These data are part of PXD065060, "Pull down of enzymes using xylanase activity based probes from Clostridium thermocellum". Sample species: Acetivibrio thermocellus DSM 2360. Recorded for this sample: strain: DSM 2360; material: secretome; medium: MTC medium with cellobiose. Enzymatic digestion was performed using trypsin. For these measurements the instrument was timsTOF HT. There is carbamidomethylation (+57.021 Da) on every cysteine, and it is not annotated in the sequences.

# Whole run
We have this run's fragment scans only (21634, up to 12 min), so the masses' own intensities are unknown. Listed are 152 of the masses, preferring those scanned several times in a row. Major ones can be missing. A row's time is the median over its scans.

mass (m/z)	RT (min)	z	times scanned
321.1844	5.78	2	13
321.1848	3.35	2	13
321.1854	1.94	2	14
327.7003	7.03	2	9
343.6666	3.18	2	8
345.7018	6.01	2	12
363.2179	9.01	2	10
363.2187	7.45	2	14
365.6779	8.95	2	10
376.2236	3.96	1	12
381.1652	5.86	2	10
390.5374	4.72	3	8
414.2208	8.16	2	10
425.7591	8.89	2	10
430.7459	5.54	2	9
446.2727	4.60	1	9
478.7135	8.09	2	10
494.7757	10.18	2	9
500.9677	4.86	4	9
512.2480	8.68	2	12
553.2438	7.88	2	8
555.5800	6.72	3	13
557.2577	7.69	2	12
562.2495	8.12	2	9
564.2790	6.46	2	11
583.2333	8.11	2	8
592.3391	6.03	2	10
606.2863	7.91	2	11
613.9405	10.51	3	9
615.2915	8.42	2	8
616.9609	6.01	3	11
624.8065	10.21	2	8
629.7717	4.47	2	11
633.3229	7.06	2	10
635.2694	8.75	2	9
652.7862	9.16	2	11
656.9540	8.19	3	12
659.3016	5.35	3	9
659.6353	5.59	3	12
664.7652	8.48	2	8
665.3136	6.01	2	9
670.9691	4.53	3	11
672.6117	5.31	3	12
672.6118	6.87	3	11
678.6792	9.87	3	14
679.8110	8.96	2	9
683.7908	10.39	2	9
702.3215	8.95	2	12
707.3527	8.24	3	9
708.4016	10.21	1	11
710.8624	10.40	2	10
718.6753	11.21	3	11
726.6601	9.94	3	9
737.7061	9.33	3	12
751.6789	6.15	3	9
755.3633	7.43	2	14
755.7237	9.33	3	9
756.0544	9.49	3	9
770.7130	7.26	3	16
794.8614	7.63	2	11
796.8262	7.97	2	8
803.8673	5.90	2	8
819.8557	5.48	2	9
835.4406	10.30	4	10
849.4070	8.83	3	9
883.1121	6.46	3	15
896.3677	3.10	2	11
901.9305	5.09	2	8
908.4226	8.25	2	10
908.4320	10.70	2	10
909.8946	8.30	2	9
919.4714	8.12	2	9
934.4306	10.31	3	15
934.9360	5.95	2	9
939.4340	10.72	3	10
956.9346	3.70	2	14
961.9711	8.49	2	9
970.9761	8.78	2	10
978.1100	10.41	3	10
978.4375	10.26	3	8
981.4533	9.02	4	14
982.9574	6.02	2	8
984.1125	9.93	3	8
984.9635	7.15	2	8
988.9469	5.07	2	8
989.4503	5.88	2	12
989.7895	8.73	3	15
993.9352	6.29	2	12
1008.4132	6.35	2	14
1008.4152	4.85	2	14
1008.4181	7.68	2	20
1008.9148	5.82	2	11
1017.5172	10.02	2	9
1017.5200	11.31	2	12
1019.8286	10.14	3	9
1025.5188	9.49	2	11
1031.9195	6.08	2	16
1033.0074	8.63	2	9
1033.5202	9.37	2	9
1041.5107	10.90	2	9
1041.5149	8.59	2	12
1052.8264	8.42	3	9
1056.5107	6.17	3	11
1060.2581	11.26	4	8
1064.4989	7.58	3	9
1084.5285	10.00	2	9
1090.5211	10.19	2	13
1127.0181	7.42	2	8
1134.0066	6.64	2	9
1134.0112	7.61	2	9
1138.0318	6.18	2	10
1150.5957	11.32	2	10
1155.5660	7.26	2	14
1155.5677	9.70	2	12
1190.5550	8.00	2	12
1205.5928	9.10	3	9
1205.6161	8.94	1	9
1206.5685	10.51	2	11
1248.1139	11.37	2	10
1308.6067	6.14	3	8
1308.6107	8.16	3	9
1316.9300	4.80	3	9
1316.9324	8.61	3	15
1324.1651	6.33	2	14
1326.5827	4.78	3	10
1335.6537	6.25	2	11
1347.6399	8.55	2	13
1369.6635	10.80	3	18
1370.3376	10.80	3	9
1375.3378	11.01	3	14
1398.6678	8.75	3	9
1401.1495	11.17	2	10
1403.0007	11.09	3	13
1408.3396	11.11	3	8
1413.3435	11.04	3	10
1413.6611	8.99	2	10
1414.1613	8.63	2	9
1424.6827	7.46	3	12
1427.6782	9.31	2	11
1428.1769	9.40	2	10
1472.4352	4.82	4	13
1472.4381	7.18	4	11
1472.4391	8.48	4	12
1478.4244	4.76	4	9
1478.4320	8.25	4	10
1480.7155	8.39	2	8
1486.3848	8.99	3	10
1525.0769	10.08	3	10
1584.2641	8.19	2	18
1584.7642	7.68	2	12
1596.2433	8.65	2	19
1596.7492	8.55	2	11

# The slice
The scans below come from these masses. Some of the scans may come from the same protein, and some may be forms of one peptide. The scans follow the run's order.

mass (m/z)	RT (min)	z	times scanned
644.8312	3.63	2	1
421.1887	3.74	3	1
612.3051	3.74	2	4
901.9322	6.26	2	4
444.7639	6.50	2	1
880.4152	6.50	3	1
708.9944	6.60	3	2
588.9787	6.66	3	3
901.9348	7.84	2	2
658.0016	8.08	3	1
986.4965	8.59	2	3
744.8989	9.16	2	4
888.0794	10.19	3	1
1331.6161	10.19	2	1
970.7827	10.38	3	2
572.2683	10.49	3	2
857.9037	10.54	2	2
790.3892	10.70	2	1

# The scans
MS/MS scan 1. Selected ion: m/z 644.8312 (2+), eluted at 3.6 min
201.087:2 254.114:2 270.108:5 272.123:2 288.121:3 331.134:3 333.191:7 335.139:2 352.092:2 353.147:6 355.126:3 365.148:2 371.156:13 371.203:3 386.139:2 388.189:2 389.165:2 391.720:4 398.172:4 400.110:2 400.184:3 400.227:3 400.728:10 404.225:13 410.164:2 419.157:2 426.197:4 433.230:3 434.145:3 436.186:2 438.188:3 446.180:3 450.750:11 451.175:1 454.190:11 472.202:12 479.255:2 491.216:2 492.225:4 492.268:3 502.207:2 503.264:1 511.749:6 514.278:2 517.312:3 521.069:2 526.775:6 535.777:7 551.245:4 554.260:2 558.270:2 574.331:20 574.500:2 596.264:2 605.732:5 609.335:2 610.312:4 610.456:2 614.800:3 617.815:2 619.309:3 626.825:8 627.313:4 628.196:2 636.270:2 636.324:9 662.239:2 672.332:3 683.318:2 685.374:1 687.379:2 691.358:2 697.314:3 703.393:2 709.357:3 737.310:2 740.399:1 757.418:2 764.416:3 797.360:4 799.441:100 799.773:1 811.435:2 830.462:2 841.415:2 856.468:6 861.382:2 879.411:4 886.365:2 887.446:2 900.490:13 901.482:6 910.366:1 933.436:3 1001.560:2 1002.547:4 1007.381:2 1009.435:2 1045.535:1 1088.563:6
Best match: AESTTPQGIAASR (prob. 99%)
Identified fragments: 201.087 -> b2; 270.108 -> b3-H2O; 288.121 -> b3; 333.191 -> y3; 371.156 -> b4-H2O; 389.165 -> b4; 400.227 -> y8²⁺; 404.225 -> y4; 450.750 -> y9²⁺; 472.202 -> b5-H2O; 492.268 -> y10-H2O²⁺; 517.312 -> y5; 535.777 -> y11-H2O²⁺; 574.331 -> y6; 636.324 -> parent-NH3²⁺; 685.374 -> y7-NH3; 697.314 -> b7-H2O; 799.441 -> y8; 900.490 -> y9; 1088.563 -> y11

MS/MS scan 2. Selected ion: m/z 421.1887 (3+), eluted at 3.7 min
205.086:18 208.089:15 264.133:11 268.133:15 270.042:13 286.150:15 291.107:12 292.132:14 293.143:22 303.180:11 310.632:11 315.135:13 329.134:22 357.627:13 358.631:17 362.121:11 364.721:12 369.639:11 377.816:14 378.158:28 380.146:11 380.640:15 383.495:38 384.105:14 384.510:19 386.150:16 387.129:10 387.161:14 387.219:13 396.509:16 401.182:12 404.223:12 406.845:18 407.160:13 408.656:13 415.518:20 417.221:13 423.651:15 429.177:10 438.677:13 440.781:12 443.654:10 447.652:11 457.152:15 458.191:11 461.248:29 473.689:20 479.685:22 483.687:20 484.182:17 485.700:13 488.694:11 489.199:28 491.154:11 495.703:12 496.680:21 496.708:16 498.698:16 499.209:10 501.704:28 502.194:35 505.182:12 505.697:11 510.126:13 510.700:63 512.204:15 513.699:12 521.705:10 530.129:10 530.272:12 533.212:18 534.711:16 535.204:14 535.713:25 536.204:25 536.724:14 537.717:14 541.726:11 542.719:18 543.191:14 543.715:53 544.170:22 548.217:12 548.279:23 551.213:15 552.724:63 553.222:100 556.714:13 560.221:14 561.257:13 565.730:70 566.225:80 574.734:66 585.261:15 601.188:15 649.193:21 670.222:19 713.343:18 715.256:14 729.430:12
Best match: LQYVDGSGTQR with a calcium ion in place of two protons (+37.947 Da) (unlocalised) (prob. 90%)
Identified fragments: 286.150 -> y2-NH3; 303.180 -> y2; 383.495 -> y10³⁺; 404.223 -> y3; 415.518 -> parent-NH3³⁺; 429.177 -> y8²⁺; 461.248 -> y4; 501.704 -> y9-H2O²⁺; 502.194 -> y9-NH3²⁺; 510.700 -> y9²⁺; 530.272 -> y5-H2O; 544.170 -> internal QYVD(+37.95); 548.279 -> y5; 565.730 -> y10-H2O²⁺; 566.225 -> y10-NH3²⁺; 574.734 -> y10²⁺

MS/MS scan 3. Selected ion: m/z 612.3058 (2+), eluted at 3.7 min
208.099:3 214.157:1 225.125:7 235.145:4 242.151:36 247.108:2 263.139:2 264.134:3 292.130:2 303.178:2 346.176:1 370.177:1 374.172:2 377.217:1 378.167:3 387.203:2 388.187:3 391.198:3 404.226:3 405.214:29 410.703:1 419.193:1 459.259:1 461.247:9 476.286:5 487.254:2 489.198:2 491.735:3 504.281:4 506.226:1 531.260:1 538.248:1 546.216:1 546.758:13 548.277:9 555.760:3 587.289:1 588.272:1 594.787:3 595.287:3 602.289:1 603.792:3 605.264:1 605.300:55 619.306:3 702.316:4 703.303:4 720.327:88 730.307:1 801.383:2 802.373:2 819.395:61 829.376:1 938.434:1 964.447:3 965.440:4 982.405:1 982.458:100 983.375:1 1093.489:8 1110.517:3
Relative to scan 2, this peptide measures about 37.95 Da lighter. Shared peaks include scan 2's y2, y3, y4 and y5. Shifted by that mass, divided by the ion's charge: that scan's y9²⁺ to 491.735, y10²⁺ to 555.760.
Best match: LQYVDGSGTQR (prob. 99%)
Identified fragments: 214.157 -> a2; 225.125 -> b2-NH3; 235.145 -> internal YV-CO; 242.151 -> b2; 263.139 -> internal YV; 264.134 -> internal QY-CO; 292.130 -> internal QY; 303.178 -> y2; 377.217 -> a3; 378.167 -> internal YVD; 387.203 -> b3-H2O; 388.187 -> b3-NH3; 391.198 -> internal QYV; 404.226 -> y3; 405.214 -> b3; 461.247 -> y4; 476.286 -> a4; 487.254 -> b4-NH3; 491.735 -> y9²⁺; 504.281 -> b4; 506.226 -> internal QYVD; 546.758 -> y10-H2O²⁺; 548.277 -> y5; 555.760 -> y10²⁺; 587.289 -> y6-H2O; 588.272 -> y6-NH3; 603.792 -> parent-NH3²⁺; 605.300 -> y6; 619.306 -> b5; 702.316 -> y7-H2O; 703.303 -> y7-NH3; 720.327 -> y7; 801.383 -> y8-H2O; 802.373 -> b8-H2O; 819.395 -> y8; 964.447 -> y9-H2O; 965.440 -> y9-NH3; 982.458 -> y9; 1093.489 -> y10-NH3; 1110.517 -> y10

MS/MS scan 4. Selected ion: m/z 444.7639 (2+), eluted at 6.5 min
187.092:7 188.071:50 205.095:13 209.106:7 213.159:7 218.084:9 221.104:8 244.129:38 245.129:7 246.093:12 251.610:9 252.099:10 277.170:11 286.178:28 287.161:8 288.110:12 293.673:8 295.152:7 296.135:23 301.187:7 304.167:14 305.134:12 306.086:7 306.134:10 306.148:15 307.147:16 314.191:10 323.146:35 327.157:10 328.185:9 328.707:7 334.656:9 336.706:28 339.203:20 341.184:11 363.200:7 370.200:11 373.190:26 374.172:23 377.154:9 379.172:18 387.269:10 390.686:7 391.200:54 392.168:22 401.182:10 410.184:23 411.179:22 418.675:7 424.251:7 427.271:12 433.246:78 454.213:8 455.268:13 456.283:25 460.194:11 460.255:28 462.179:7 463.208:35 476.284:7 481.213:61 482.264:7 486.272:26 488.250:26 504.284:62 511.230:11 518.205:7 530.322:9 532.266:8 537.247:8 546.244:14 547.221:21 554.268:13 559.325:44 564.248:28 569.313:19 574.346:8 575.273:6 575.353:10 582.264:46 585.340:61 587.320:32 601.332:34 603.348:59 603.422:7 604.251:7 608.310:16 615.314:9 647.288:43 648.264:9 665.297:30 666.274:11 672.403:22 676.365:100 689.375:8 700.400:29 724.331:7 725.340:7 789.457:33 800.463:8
Best match: VIDKFPVA (prob. 95%)
Identified fragments: 213.159 -> b2; 286.178 -> y3; 328.185 -> b3; 391.200 -> internal DKF; 433.246 -> y4; 456.283 -> b4; 488.250 -> internal DKFP; 504.284 -> internal IDKF; 575.353 -> a5; 585.340 -> b5-H2O; 603.348 -> b5; 672.403 -> a6; 676.365 -> y6; 700.400 -> b6; 789.457 -> y7

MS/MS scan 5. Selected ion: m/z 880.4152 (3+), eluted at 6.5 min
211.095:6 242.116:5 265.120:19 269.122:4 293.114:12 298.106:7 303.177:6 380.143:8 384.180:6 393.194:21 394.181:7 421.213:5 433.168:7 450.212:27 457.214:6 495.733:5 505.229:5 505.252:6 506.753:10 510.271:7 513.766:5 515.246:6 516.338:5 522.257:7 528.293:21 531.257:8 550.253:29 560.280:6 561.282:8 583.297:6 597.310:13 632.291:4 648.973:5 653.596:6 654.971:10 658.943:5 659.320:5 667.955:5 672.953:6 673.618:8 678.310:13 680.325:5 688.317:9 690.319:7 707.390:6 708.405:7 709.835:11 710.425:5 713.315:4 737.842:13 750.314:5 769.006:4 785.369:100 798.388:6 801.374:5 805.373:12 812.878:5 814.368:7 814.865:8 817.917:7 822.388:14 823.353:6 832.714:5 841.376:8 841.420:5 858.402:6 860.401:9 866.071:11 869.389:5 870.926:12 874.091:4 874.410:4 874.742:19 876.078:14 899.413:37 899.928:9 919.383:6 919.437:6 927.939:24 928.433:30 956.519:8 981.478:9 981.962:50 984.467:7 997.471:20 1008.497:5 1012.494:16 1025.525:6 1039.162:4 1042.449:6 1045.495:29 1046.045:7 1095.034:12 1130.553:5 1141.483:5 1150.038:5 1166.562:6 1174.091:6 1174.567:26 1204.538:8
Best match: YESAVQYRPAPDSYLNPCPQAGR (prob. 99%)
Identified fragments: 265.120 -> a2; 293.114 -> b2; 303.177 -> y3; 380.143 -> b3; 393.194 -> y7²⁺; 433.168 -> b4-H2O; 450.212 -> y8²⁺; 506.753 -> y9²⁺; 522.257 -> a5; 528.293 -> y5; 550.253 -> b5; 583.297 -> b10²⁺; 678.310 -> b6; 680.325 -> b12-H2O²⁺; 688.317 -> y6; 737.842 -> y13²⁺; 785.369 -> y7; 805.373 -> b14-H2O²⁺; 812.878 -> y15-H2O²⁺; 814.368 -> b14²⁺; 814.865 -> b14²⁺ iso1; 823.353 -> b7-H2O; 841.376 -> b7; 870.926 -> b15²⁺; 874.410 -> parent-H2O³⁺; 874.742 -> parent-NH3³⁺; 899.413 -> y8; 899.928 -> y16²⁺; 919.437 -> b16-NH3²⁺; 927.939 -> b16²⁺; 928.433 -> b16²⁺ iso1; 981.478 -> y17²⁺; 997.471 -> b8; 1012.494 -> y9; 1045.495 -> y18²⁺; 1095.034 -> y19²⁺; 1130.553 -> y20²⁺; 1204.538 -> b21²⁺

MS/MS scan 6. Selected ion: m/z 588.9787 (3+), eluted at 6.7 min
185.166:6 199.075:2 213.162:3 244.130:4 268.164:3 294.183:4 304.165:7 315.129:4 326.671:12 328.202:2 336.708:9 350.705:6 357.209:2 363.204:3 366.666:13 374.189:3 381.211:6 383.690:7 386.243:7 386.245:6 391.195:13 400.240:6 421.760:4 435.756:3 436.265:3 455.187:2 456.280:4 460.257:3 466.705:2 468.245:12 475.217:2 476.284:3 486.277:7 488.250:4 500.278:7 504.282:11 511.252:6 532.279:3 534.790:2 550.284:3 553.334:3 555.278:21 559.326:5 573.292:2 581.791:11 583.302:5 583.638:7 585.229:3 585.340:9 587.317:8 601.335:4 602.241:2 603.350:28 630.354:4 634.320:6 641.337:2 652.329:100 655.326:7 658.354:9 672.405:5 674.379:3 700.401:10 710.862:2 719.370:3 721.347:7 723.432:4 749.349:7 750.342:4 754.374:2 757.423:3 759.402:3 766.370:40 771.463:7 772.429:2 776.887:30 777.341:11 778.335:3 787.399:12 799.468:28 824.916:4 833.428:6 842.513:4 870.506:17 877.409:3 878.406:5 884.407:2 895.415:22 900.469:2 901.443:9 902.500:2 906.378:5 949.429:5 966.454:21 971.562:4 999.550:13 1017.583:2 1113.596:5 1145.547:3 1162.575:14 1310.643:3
Against scan 4, this peptide measures about 876.40 Da heavier. The peaks in common include scan 4's b2, b4, b5 and b6. Moved by the same mass: that scan's y3 to 1162.575 (y11 here).
Best match: VIDKFPVAENPSSSFK (prob. 99%)
Identified fragments: 185.166 -> a2; 213.162 -> b2; 244.130 -> internal DK; 268.164 -> internal PVA; 294.183 -> y2; 315.129 -> internal AEN; 326.671 -> y6²⁺; 350.705 -> b6²⁺; 363.204 -> y3-H2O; 381.211 -> y3; 383.690 -> y7²⁺; 391.195 -> internal DKF; 400.240 -> b7²⁺; 435.756 -> b8²⁺; 456.280 -> b4; 468.245 -> y4; 475.217 -> y9-NH3²⁺; 488.250 -> internal DKFP; 500.278 -> b9²⁺; 504.282 -> internal IDKF; 511.252 -> internal PVAEN; 555.278 -> y5; 581.791 -> y11²⁺; 583.302 -> parent-NH3³⁺; 583.638 -> parent-NH3³⁺ iso1; 585.340 -> b5-H2O; 603.350 -> b5; 634.320 -> y6-H2O; 652.329 -> y6; 655.326 -> y12²⁺; 672.405 -> a6; 700.401 -> b6; 710.862 -> y13-NH3²⁺; 719.370 -> y13²⁺; 749.349 -> y7-NH3; 766.370 -> y7; 776.887 -> y14²⁺; 799.468 -> b7; 824.916 -> y15-NH3²⁺; 833.428 -> y15²⁺; 842.513 -> a8; 870.506 -> b8; 877.409 -> y8-H2O; 895.415 -> y8; 949.429 -> y9-NH3; 966.454 -> y9; 971.562 -> a9; 999.550 -> b9; 1113.596 -> b10; 1145.547 -> y11-NH3; 1162.575 -> y11

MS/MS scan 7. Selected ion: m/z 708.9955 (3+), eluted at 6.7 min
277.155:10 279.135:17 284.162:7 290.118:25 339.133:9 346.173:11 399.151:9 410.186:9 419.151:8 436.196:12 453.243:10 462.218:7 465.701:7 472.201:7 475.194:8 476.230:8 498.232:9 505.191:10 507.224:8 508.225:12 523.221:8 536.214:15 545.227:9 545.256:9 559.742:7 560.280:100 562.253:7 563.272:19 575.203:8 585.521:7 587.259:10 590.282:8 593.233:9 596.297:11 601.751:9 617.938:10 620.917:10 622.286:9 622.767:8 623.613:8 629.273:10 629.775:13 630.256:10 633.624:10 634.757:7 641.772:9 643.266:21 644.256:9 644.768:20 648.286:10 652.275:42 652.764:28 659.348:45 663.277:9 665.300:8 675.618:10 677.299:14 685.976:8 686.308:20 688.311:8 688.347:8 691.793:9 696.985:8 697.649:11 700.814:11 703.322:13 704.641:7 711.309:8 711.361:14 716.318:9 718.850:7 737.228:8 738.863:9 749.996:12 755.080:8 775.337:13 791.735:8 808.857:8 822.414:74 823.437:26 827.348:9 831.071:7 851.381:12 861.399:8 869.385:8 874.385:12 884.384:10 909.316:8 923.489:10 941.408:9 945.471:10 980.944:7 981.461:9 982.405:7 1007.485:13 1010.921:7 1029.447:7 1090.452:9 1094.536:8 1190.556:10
Best match: YLMHGGGENENTIFSNDVK (prob. 50%)
Identified fragments: 277.155 -> b2; 346.173 -> y6-H2O²⁺; 453.243 -> y8-H2O²⁺; 536.214 -> b10-NH3²⁺; 545.256 -> b4; 593.233 -> b11-NH3²⁺; 601.751 -> b11²⁺; 643.266 -> b12-H2O²⁺; 652.275 -> b12²⁺; 703.322 -> parent-NH3³⁺; 716.318 -> b7; 827.348 -> b8-H2O; 874.385 -> b16-NH3²⁺; 923.489 -> y8; 941.408 -> b9-H2O; 980.944 -> b18-H2O²⁺; 981.461 -> y18²⁺

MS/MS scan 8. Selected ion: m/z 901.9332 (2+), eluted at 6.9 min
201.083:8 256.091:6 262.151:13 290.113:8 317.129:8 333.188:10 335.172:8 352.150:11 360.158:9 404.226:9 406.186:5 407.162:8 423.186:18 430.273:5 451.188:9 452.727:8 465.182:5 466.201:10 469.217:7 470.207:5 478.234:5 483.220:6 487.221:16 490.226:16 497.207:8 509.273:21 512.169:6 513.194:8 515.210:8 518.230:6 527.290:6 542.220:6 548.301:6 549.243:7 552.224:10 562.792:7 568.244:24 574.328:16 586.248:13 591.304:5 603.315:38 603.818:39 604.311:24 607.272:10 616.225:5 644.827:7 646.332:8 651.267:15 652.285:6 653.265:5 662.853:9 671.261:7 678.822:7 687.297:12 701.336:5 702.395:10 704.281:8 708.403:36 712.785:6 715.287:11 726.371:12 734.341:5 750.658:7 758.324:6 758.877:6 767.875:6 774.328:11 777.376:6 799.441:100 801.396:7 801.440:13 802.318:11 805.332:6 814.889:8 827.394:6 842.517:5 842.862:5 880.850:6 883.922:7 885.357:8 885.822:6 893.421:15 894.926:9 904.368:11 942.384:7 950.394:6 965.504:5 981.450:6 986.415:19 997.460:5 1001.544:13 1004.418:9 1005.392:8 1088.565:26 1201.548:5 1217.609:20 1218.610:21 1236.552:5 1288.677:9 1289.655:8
Against scan 1, this peptide measures about 514.20 Da heavier. The peaks in common include scan 1's y3, y4, y6, y8 and y11. Moved by the same mass: that scan's b2 to 715.287 (b6 here), b3 to 802.318 (b7 here).
Best match: YSTYAESTTPQGIAASR (prob. 99%)
Identified fragments: 262.151 -> y2; 333.188 -> y3; 352.150 -> b3; 404.226 -> y4; 423.186 -> internal STYA; 487.221 -> a4; 497.207 -> b4-H2O; 515.210 -> b4; 568.244 -> b5-H2O; 574.328 -> y6; 586.248 -> b5; 644.827 -> y13²⁺; 687.297 -> a6; 702.395 -> y7; 715.287 -> b6; 726.371 -> y14²⁺; 767.875 -> y15-H2O²⁺; 774.328 -> a7; 799.441 -> y8; 802.318 -> b7; 885.357 -> b8-H2O; 893.421 -> parent-NH3²⁺; 986.415 -> b9-H2O; 1001.544 -> y10; 1004.418 -> b9; 1088.565 -> y11; 1217.609 -> y12; 1218.610 -> y12 iso1

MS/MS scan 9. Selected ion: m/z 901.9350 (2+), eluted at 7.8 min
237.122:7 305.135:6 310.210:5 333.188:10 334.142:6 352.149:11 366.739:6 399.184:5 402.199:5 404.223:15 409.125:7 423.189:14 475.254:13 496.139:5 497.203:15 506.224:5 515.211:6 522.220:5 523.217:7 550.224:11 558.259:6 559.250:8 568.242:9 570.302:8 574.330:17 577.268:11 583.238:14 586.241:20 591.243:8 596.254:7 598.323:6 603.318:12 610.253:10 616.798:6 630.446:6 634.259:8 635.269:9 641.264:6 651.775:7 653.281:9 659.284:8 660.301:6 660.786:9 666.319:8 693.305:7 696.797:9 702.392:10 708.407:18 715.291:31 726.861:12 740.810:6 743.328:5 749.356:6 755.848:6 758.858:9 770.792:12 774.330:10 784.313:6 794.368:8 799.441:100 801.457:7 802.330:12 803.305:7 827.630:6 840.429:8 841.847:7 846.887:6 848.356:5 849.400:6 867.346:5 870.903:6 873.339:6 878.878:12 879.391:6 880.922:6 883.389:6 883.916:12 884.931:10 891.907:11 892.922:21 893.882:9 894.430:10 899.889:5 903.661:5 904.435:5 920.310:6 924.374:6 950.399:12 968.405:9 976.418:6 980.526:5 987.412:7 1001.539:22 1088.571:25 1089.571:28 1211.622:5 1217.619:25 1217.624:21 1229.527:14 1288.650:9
The same precursor as scan 8. Shared peaks include scan 8's y3, y4, y6, y7, y8, y10, y11 and y12.
Best match: YSTYAESTTPQGIAASR (prob. 99%)
Identified fragments: 333.188 -> y3; 334.142 -> b3-H2O; 352.149 -> b3; 404.223 -> y4; 423.189 -> internal STYA; 497.203 -> b4-H2O; 515.211 -> b4; 558.259 -> a5; 568.242 -> b5-H2O; 574.330 -> y6; 586.241 -> b5; 702.392 -> y7; 715.291 -> b6; 774.330 -> a7; 784.313 -> b7-H2O; 799.441 -> y8; 802.330 -> b7; 892.922 -> parent-H2O²⁺; 1001.539 -> y10; 1088.571 -> y11; 1089.571 -> y11 iso1; 1217.619 -> y12; 1229.527 -> b11; 1288.650 -> y13

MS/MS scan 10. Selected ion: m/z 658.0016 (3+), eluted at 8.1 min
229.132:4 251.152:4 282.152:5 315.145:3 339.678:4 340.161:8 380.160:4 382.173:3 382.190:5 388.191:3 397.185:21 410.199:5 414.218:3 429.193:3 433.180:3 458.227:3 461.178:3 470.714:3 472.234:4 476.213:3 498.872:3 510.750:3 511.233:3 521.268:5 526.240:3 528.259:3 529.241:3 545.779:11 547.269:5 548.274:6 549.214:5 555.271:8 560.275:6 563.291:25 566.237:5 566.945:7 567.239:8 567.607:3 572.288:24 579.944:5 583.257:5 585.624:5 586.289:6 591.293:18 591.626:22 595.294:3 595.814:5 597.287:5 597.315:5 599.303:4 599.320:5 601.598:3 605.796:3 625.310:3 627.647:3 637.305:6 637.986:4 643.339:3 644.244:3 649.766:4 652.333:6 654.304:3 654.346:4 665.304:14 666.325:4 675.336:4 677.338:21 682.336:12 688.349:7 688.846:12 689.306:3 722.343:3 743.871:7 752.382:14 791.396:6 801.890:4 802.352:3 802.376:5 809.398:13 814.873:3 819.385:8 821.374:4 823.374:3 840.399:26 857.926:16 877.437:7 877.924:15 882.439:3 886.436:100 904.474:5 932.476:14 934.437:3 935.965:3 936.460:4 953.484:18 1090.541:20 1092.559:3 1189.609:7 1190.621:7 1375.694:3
Best match: TVGPNQWVHLYNPQYR (prob. 99%)
Identified fragments: 251.152 -> internal HL; 282.152 -> y4²⁺; 315.145 -> internal QW; 340.161 -> internal PNQ; 397.185 -> internal GPNQ; 526.240 -> internal PNQW; 528.259 -> internal NQWV; 545.779 -> y8²⁺; 563.291 -> y4; 572.288 -> y13³⁺; 591.293 -> y14³⁺; 591.626 -> y14³⁺ iso1; 597.287 -> b6; 625.310 -> internal PNQWV; 652.333 -> parent-NH3³⁺; 677.338 -> y5; 688.349 -> y10²⁺; 688.846 -> y10²⁺ iso1; 743.871 -> y11-NH3²⁺; 752.382 -> y11²⁺; 809.398 -> y12²⁺; 823.374 -> y6-NH3; 840.399 -> y6; 857.926 -> y13²⁺; 877.924 -> y14-NH3²⁺; 882.439 -> b8; 886.436 -> y14²⁺; 935.965 -> y15²⁺; 936.460 -> y7-NH3; 953.484 -> y7; 1090.541 -> y8; 1189.609 -> y9; 1190.621 -> y9 iso1; 1375.694 -> y10

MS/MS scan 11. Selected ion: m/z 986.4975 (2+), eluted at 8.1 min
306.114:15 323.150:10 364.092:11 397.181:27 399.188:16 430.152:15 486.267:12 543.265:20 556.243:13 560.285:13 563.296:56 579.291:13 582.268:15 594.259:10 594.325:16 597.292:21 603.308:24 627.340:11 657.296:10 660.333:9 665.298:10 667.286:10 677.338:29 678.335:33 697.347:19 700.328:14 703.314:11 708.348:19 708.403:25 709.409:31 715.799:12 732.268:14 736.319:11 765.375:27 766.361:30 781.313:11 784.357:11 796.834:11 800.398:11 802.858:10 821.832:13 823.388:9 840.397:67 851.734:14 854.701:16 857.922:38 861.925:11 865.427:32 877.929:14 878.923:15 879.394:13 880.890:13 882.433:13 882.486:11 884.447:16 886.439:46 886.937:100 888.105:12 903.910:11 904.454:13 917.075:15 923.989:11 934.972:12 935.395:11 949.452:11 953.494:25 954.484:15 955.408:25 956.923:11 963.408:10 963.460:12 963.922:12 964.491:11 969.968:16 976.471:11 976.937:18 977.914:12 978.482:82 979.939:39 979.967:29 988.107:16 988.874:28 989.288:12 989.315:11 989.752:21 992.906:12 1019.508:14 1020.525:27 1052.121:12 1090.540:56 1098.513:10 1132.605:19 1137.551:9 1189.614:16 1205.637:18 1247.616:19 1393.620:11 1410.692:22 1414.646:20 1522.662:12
The same neutral mass as scan 10, at another charge and at about the same time. Shared peaks include scan 10's y4, y5, y6, y7, y8, y9, y13²⁺ and y14²⁺.
Best match: TVGPNQWVHLYNPQYR (prob. 99%)
Identified fragments: 397.181 -> internal GPNQ; 563.296 -> y4; 579.291 -> b6-H2O; 597.292 -> b6; 677.338 -> y5; 765.375 -> b7-H2O; 766.361 -> b7-NH3; 823.388 -> y6-NH3; 840.397 -> y6; 857.922 -> y13²⁺; 865.427 -> b8-NH3; 877.929 -> y14-NH3²⁺; 882.433 -> b8; 886.439 -> y14²⁺; 953.494 -> y7; 1019.508 -> b9; 1090.540 -> y8; 1132.605 -> b10; 1189.614 -> y9

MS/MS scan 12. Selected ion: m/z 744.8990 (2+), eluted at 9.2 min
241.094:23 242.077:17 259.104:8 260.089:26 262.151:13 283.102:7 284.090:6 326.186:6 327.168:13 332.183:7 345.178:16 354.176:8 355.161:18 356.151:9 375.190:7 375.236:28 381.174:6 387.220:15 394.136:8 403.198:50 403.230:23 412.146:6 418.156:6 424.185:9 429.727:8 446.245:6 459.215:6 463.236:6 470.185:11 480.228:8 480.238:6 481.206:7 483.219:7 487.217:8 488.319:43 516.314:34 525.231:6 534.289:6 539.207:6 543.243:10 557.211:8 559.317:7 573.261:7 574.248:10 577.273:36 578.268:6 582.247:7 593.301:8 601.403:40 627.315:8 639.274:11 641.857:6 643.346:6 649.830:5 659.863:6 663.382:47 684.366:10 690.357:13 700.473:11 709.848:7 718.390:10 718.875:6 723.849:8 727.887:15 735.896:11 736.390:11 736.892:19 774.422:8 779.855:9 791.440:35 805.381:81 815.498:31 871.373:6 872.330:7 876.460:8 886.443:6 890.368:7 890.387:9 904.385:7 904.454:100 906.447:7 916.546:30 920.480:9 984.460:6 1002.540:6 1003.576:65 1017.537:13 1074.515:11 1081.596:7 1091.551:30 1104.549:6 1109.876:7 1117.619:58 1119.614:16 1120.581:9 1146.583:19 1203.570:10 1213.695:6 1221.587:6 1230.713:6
Best match: NGSINSTDVLLLSR (prob. 99%)
Identified fragments: 241.094 -> b3-H2O; 242.077 -> b3-NH3; 259.104 -> b3; 262.151 -> y2; 354.176 -> b4-H2O; 355.161 -> b4-NH3; 375.236 -> y3; 418.156 -> internal NSTD; 488.319 -> y4; 559.317 -> y10²⁺; 573.261 -> b6; 601.403 -> y5; 700.473 -> y6; 735.896 -> parent-H2O²⁺; 736.390 -> parent-NH3²⁺; 736.892 -> parent-NH3²⁺ iso1; 815.498 -> y7; 871.373 -> b9-NH3; 916.546 -> y8; 984.460 -> b10-NH3; 1003.576 -> y9; 1117.619 -> y10; 1230.713 -> y11

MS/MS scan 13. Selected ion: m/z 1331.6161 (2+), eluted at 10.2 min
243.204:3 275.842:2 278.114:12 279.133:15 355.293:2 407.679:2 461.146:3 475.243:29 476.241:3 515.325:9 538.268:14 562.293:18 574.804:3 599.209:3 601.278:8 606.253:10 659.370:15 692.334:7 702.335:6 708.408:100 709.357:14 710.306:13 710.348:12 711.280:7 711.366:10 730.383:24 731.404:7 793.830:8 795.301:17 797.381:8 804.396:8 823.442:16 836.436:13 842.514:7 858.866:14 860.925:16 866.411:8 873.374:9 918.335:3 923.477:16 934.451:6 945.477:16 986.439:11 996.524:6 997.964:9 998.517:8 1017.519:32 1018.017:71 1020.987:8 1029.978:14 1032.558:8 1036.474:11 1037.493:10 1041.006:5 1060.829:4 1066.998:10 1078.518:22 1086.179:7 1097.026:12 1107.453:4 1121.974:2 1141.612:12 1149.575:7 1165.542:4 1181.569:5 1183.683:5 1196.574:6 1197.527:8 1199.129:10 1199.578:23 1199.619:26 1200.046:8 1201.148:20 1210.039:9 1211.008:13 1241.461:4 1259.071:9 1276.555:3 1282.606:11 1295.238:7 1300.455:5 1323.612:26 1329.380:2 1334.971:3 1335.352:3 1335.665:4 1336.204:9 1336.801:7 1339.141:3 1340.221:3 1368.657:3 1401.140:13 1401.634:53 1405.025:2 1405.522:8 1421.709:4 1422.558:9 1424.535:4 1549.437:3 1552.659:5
Best match: YNIFYLMHGGGENENTIFSNDVK (prob. 90%)
Identified fragments: 278.114 -> b2; 475.243 -> y4; 538.268 -> b4; 562.293 -> y5; 692.334 -> y6-NH3; 709.357 -> y6; 797.381 -> b6-NH3; 923.477 -> y8; 1196.574 -> b10; 1200.046 -> b21-H2O²⁺

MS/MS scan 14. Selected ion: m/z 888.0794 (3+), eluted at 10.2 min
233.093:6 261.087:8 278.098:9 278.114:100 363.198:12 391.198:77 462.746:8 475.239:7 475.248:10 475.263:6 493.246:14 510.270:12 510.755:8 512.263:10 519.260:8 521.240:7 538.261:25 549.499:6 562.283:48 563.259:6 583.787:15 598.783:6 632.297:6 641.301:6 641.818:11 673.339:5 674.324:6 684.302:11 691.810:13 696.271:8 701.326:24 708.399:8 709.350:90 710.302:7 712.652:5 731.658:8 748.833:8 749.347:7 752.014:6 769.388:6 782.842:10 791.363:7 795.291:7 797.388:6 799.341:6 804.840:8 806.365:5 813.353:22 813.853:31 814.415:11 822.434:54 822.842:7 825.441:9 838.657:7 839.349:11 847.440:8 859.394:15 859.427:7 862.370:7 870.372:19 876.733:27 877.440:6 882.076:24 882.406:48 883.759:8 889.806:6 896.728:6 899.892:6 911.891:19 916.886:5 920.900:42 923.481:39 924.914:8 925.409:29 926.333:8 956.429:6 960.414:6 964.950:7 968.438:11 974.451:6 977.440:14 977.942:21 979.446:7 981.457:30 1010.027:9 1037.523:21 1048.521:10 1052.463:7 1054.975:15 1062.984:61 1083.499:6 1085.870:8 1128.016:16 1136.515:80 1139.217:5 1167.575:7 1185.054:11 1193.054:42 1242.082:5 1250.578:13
The same neutral mass as scan 13, in a different charge state and at about the same time. The peaks in common include that scan's b2, b4, y4, y5, y6 and y8.
Best match: YNIFYLMHGGGENENTIFSNDVK (prob. 99%)
Identified fragments: 261.087 -> b2-NH3; 278.114 -> b2; 363.198 -> a3; 391.198 -> b3; 475.248 -> y4; 510.270 -> a4; 510.755 -> y9-NH3²⁺; 519.260 -> y9²⁺; 521.240 -> b4-NH3; 538.261 -> b4; 562.283 -> y5; 583.787 -> y10²⁺; 598.783 -> b10²⁺; 632.297 -> y11-NH3²⁺; 684.302 -> b5-NH3; 691.810 -> b12²⁺; 701.326 -> b5; 709.350 -> y6; 748.833 -> b13²⁺; 797.388 -> b6-NH3; 804.840 -> b14-NH3²⁺; 813.353 -> b14²⁺; 813.853 -> b14²⁺ iso1; 814.415 -> b6; 822.434 -> y7; 859.394 -> y16²⁺; 870.372 -> b15²⁺; 882.076 -> parent-H2O³⁺; 882.406 -> parent-NH3³⁺; 911.891 -> b16-H2O²⁺; 920.900 -> b16²⁺; 923.481 -> y8; 924.914 -> y17²⁺; 968.438 -> b17-H2O²⁺; 977.440 -> b17²⁺; 977.942 -> b17²⁺ iso1; 981.457 -> y18²⁺; 1037.523 -> y9; 1062.984 -> y19²⁺; 1128.016 -> y20-NH3²⁺; 1136.515 -> y20²⁺; 1193.054 -> y21²⁺

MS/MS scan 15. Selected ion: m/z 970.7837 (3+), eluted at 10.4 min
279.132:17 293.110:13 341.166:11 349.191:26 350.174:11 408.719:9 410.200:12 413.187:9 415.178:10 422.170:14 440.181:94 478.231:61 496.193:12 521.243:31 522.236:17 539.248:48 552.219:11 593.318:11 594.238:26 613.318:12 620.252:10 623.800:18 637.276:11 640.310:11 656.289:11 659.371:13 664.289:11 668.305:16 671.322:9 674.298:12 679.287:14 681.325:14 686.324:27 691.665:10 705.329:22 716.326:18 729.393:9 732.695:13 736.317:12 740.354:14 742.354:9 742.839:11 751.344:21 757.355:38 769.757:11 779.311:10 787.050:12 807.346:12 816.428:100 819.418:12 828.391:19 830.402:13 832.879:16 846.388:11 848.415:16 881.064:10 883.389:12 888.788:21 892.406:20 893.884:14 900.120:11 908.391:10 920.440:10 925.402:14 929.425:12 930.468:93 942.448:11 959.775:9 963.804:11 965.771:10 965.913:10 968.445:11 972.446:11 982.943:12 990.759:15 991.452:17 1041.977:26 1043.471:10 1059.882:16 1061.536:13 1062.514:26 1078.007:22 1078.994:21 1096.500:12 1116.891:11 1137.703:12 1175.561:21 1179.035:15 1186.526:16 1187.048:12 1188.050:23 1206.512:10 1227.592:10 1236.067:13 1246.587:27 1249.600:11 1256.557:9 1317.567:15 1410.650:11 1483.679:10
Best match: EYFVFAATGSEDIAYANMNPQIEAMK (prob. 99%)
Identified fragments: 293.110 -> b2; 349.191 -> y3; 408.719 -> y7²⁺; 422.170 -> b3-H2O; 440.181 -> b3; 478.231 -> y4; 521.243 -> b4-H2O; 539.248 -> b4; 623.800 -> y11²⁺; 668.305 -> b5-H2O; 686.324 -> b5; 705.329 -> y12²⁺; 757.355 -> b6; 816.428 -> y7; 828.391 -> b7; 846.388 -> y15-NH3²⁺; 929.425 -> b8; 930.468 -> y8; 968.445 -> b9-H2O; 982.943 -> y18-NH3²⁺; 991.452 -> y18²⁺; 1041.977 -> y19²⁺; 1175.561 -> y10; 1236.067 -> y23²⁺; 1246.587 -> y11; 1317.567 -> b12; 1483.679 -> b14-H2O

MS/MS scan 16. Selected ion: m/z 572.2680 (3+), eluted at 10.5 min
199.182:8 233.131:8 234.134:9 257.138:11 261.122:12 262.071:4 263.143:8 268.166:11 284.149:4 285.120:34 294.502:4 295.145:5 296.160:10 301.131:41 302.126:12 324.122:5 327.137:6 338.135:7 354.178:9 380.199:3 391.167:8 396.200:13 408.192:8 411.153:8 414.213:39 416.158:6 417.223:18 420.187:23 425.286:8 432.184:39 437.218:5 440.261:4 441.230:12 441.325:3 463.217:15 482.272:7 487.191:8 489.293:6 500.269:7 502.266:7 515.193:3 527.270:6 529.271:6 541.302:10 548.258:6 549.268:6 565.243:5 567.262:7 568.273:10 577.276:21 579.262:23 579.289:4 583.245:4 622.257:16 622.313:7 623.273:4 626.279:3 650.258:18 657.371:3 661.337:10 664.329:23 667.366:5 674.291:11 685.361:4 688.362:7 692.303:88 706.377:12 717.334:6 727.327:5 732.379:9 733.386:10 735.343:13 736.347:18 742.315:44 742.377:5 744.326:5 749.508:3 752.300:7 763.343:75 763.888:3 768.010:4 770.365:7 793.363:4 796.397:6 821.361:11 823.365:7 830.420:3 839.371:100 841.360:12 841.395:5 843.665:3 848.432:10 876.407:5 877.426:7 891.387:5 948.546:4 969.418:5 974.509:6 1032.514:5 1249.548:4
Best match: HYIYDALPYFFHE (prob. 99%)
Identified fragments: 261.122 -> internal PY; 285.120 -> y2; 295.145 -> internal FF; 301.131 -> b2; 396.200 -> b3-H2O; 408.192 -> internal PYF; 414.213 -> b3; 420.187 -> y6²⁺; 432.184 -> y3; 463.217 -> internal IYDA; 577.276 -> b4; 579.262 -> y4; 674.291 -> b5-H2O; 692.303 -> b5; 735.343 -> a6; 742.315 -> y5; 763.343 -> b6; 821.361 -> y6-H2O; 839.371 -> y6

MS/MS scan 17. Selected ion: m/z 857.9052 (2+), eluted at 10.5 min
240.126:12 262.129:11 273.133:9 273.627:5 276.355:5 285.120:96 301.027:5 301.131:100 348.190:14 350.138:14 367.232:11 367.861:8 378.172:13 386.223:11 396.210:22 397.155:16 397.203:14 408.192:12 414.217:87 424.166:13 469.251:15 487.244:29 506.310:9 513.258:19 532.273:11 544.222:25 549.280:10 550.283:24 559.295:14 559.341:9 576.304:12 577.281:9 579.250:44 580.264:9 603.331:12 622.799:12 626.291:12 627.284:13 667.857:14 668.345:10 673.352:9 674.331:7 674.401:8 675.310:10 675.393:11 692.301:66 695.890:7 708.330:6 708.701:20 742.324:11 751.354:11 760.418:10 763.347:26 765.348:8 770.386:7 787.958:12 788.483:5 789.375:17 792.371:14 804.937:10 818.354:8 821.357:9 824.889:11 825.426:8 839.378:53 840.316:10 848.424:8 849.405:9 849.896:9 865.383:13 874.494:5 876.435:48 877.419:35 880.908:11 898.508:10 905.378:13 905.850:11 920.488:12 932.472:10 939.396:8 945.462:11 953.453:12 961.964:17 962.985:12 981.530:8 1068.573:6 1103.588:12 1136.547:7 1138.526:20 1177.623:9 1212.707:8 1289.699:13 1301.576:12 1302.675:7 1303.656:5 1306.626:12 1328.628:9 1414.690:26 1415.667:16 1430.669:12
Same neutral mass as scan 16, at another charge and at about the same time. The peaks in common include scan 16's b3, b4, b5, b6, y2, y4, y5 and y6.
Best match: HYIYDALPYFFHE (prob. 99%)
Identified fragments: 273.133 -> a2; 285.120 -> y2; 301.131 -> b2; 350.138 -> internal YDA; 386.223 -> a3; 396.210 -> b3-H2O; 408.192 -> internal PYF; 414.217 -> b3; 487.244 -> b8²⁺; 577.281 -> b4; 579.250 -> y4; 692.301 -> b5; 742.324 -> y5; 763.347 -> b6; 789.375 -> y12²⁺; 821.357 -> y6-H2O; 839.378 -> y6; 876.435 -> b7; 1136.547 -> b9; 1138.526 -> y9; 1301.576 -> y10; 1414.690 -> y11; 1430.669 -> b11

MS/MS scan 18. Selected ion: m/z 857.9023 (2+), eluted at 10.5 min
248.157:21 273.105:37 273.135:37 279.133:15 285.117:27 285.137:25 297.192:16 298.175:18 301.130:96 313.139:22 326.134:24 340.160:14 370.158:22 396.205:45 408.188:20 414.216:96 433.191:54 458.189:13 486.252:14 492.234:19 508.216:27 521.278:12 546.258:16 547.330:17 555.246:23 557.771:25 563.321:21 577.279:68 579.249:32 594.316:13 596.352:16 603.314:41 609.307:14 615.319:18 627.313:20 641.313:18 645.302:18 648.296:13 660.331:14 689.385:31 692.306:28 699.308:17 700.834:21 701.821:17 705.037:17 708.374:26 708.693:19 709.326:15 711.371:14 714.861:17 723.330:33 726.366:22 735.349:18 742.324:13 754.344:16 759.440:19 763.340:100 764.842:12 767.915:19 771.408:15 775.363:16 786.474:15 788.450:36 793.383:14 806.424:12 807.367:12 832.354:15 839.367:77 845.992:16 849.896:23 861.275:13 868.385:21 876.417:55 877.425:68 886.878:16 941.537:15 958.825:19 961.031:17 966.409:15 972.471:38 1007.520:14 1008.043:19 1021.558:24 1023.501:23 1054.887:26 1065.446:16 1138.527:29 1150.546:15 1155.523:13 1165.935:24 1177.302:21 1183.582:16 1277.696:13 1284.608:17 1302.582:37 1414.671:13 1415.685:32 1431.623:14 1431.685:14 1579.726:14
Same precursor as scan 17 and at about the same time. Shared peaks include that scan's b6, b7, y2, y4, y5, y6, y9 and y11.
Best match: HYIYDALPYFFHE (prob. 99%)
Identified fragments: 273.135 -> a2; 285.117 -> y2; 301.130 -> b2; 396.205 -> b3-H2O; 414.216 -> b3; 521.278 -> internal LPYF; 555.246 -> internal YIYD; 577.279 -> b4; 579.249 -> y4; 692.306 -> b5; 735.349 -> a6; 742.324 -> y5; 763.340 -> b6; 775.363 -> b12-H2O²⁺; 839.367 -> y6; 876.417 -> b7; 1023.501 -> y8; 1138.527 -> y9; 1414.671 -> y11

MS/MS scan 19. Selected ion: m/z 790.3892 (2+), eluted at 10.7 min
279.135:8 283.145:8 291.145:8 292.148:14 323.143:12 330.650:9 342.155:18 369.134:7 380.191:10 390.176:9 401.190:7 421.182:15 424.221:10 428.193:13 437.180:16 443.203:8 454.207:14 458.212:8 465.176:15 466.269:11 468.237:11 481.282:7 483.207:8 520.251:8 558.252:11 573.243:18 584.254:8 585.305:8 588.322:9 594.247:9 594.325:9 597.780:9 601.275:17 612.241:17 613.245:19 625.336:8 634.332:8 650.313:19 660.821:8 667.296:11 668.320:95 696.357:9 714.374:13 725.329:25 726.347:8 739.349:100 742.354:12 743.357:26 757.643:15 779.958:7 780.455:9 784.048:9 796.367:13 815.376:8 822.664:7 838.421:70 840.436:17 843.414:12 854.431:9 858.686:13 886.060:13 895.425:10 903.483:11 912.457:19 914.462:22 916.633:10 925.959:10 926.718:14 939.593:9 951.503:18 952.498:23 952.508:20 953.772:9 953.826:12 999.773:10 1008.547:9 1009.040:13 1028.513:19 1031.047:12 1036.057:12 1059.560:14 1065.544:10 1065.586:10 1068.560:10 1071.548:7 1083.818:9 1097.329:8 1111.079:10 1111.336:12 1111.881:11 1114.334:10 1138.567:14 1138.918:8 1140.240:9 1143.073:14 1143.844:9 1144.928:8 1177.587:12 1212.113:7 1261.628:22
Best match: GNFYFLVAPGATHW (prob. 99%)
Identified fragments: 291.145 -> a3; 342.155 -> y2; 424.221 -> internal YFL; 443.203 -> y3; 465.176 -> b4-NH3; 612.241 -> b5-NH3; 668.320 -> y6; 725.329 -> b6-NH3; 739.349 -> y7; 742.354 -> b6; 838.421 -> y8; 895.425 -> b8-NH3; 912.457 -> b8; 951.503 -> y9; 952.508 -> y9 iso1; 1261.628 -> y11

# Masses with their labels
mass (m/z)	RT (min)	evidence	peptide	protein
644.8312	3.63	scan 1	AESTTPQGIAASR	Beta-xylanase (A3DDW7)
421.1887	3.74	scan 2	LQYVDGSGTQR with a calcium ion in place of two protons (+37.947 Da); the site is not settled	Beta-xylanase (A3DDW7)
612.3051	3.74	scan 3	LQYVDGSGTQR	Beta-xylanase (A3DDW7)
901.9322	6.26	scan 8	YSTYAESTTPQGIAASR	Beta-xylanase (A3DDW7)
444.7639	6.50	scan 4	VIDKFPVA	Beta-xylanase (A3DDW7)
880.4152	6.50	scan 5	YESAVQYRPAPDSYLNPCPQAGR	Beta-xylanase (A3DDW7)
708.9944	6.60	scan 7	YLMHGGGENENTIFSNDVK (uncertain)	Beta-xylanase (A3DDW7), if the peptide is right
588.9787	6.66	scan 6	VIDKFPVAENPSSSFK	Beta-xylanase (A3DDW7)
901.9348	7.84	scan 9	YSTYAESTTPQGIAASR	Beta-xylanase (A3DDW7)
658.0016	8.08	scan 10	TVGPNQWVHLYNPQYR	Beta-xylanase (A3DDW7)
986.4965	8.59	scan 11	TVGPNQWVHLYNPQYR	Beta-xylanase (A3DDW7)
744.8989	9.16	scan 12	NGSINSTDVLLLSR	Beta-xylanase (A3DDW7)
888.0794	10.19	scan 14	YNIFYLMHGGGENENTIFSNDVK	Beta-xylanase (A3DDW7)
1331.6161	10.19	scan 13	YNIFYLMHGGGENENTIFSNDVK	Beta-xylanase (A3DDW7)
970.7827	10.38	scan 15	EYFVFAATGSEDIAYANMNPQIEAMK	Beta-xylanase (A3DDW7)
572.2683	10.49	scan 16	HYIYDALPYFFHE	Beta-xylanase (A3DDW7)
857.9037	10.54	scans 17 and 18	HYIYDALPYFFHE	Beta-xylanase (A3DDW7)
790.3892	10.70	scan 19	GNFYFLVAPGATHW	Beta-xylanase (A3DDW7)

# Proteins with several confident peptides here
- Scans 1, 2, 3, 4, 5, 6, 8, 9, 10, 11, 12, 13, 14, 15, 16, 17, 18 and 19: 12 peptides of Beta-xylanase (Cthe_0912, A3DDW7). These scans cover residues 650-660, 668-683, 772-785, 790-828, 857-879, 929-945, 1007-1032, 1046-1059 and 1065-1077 of its 1077 residues. Scan 7 may belong here too.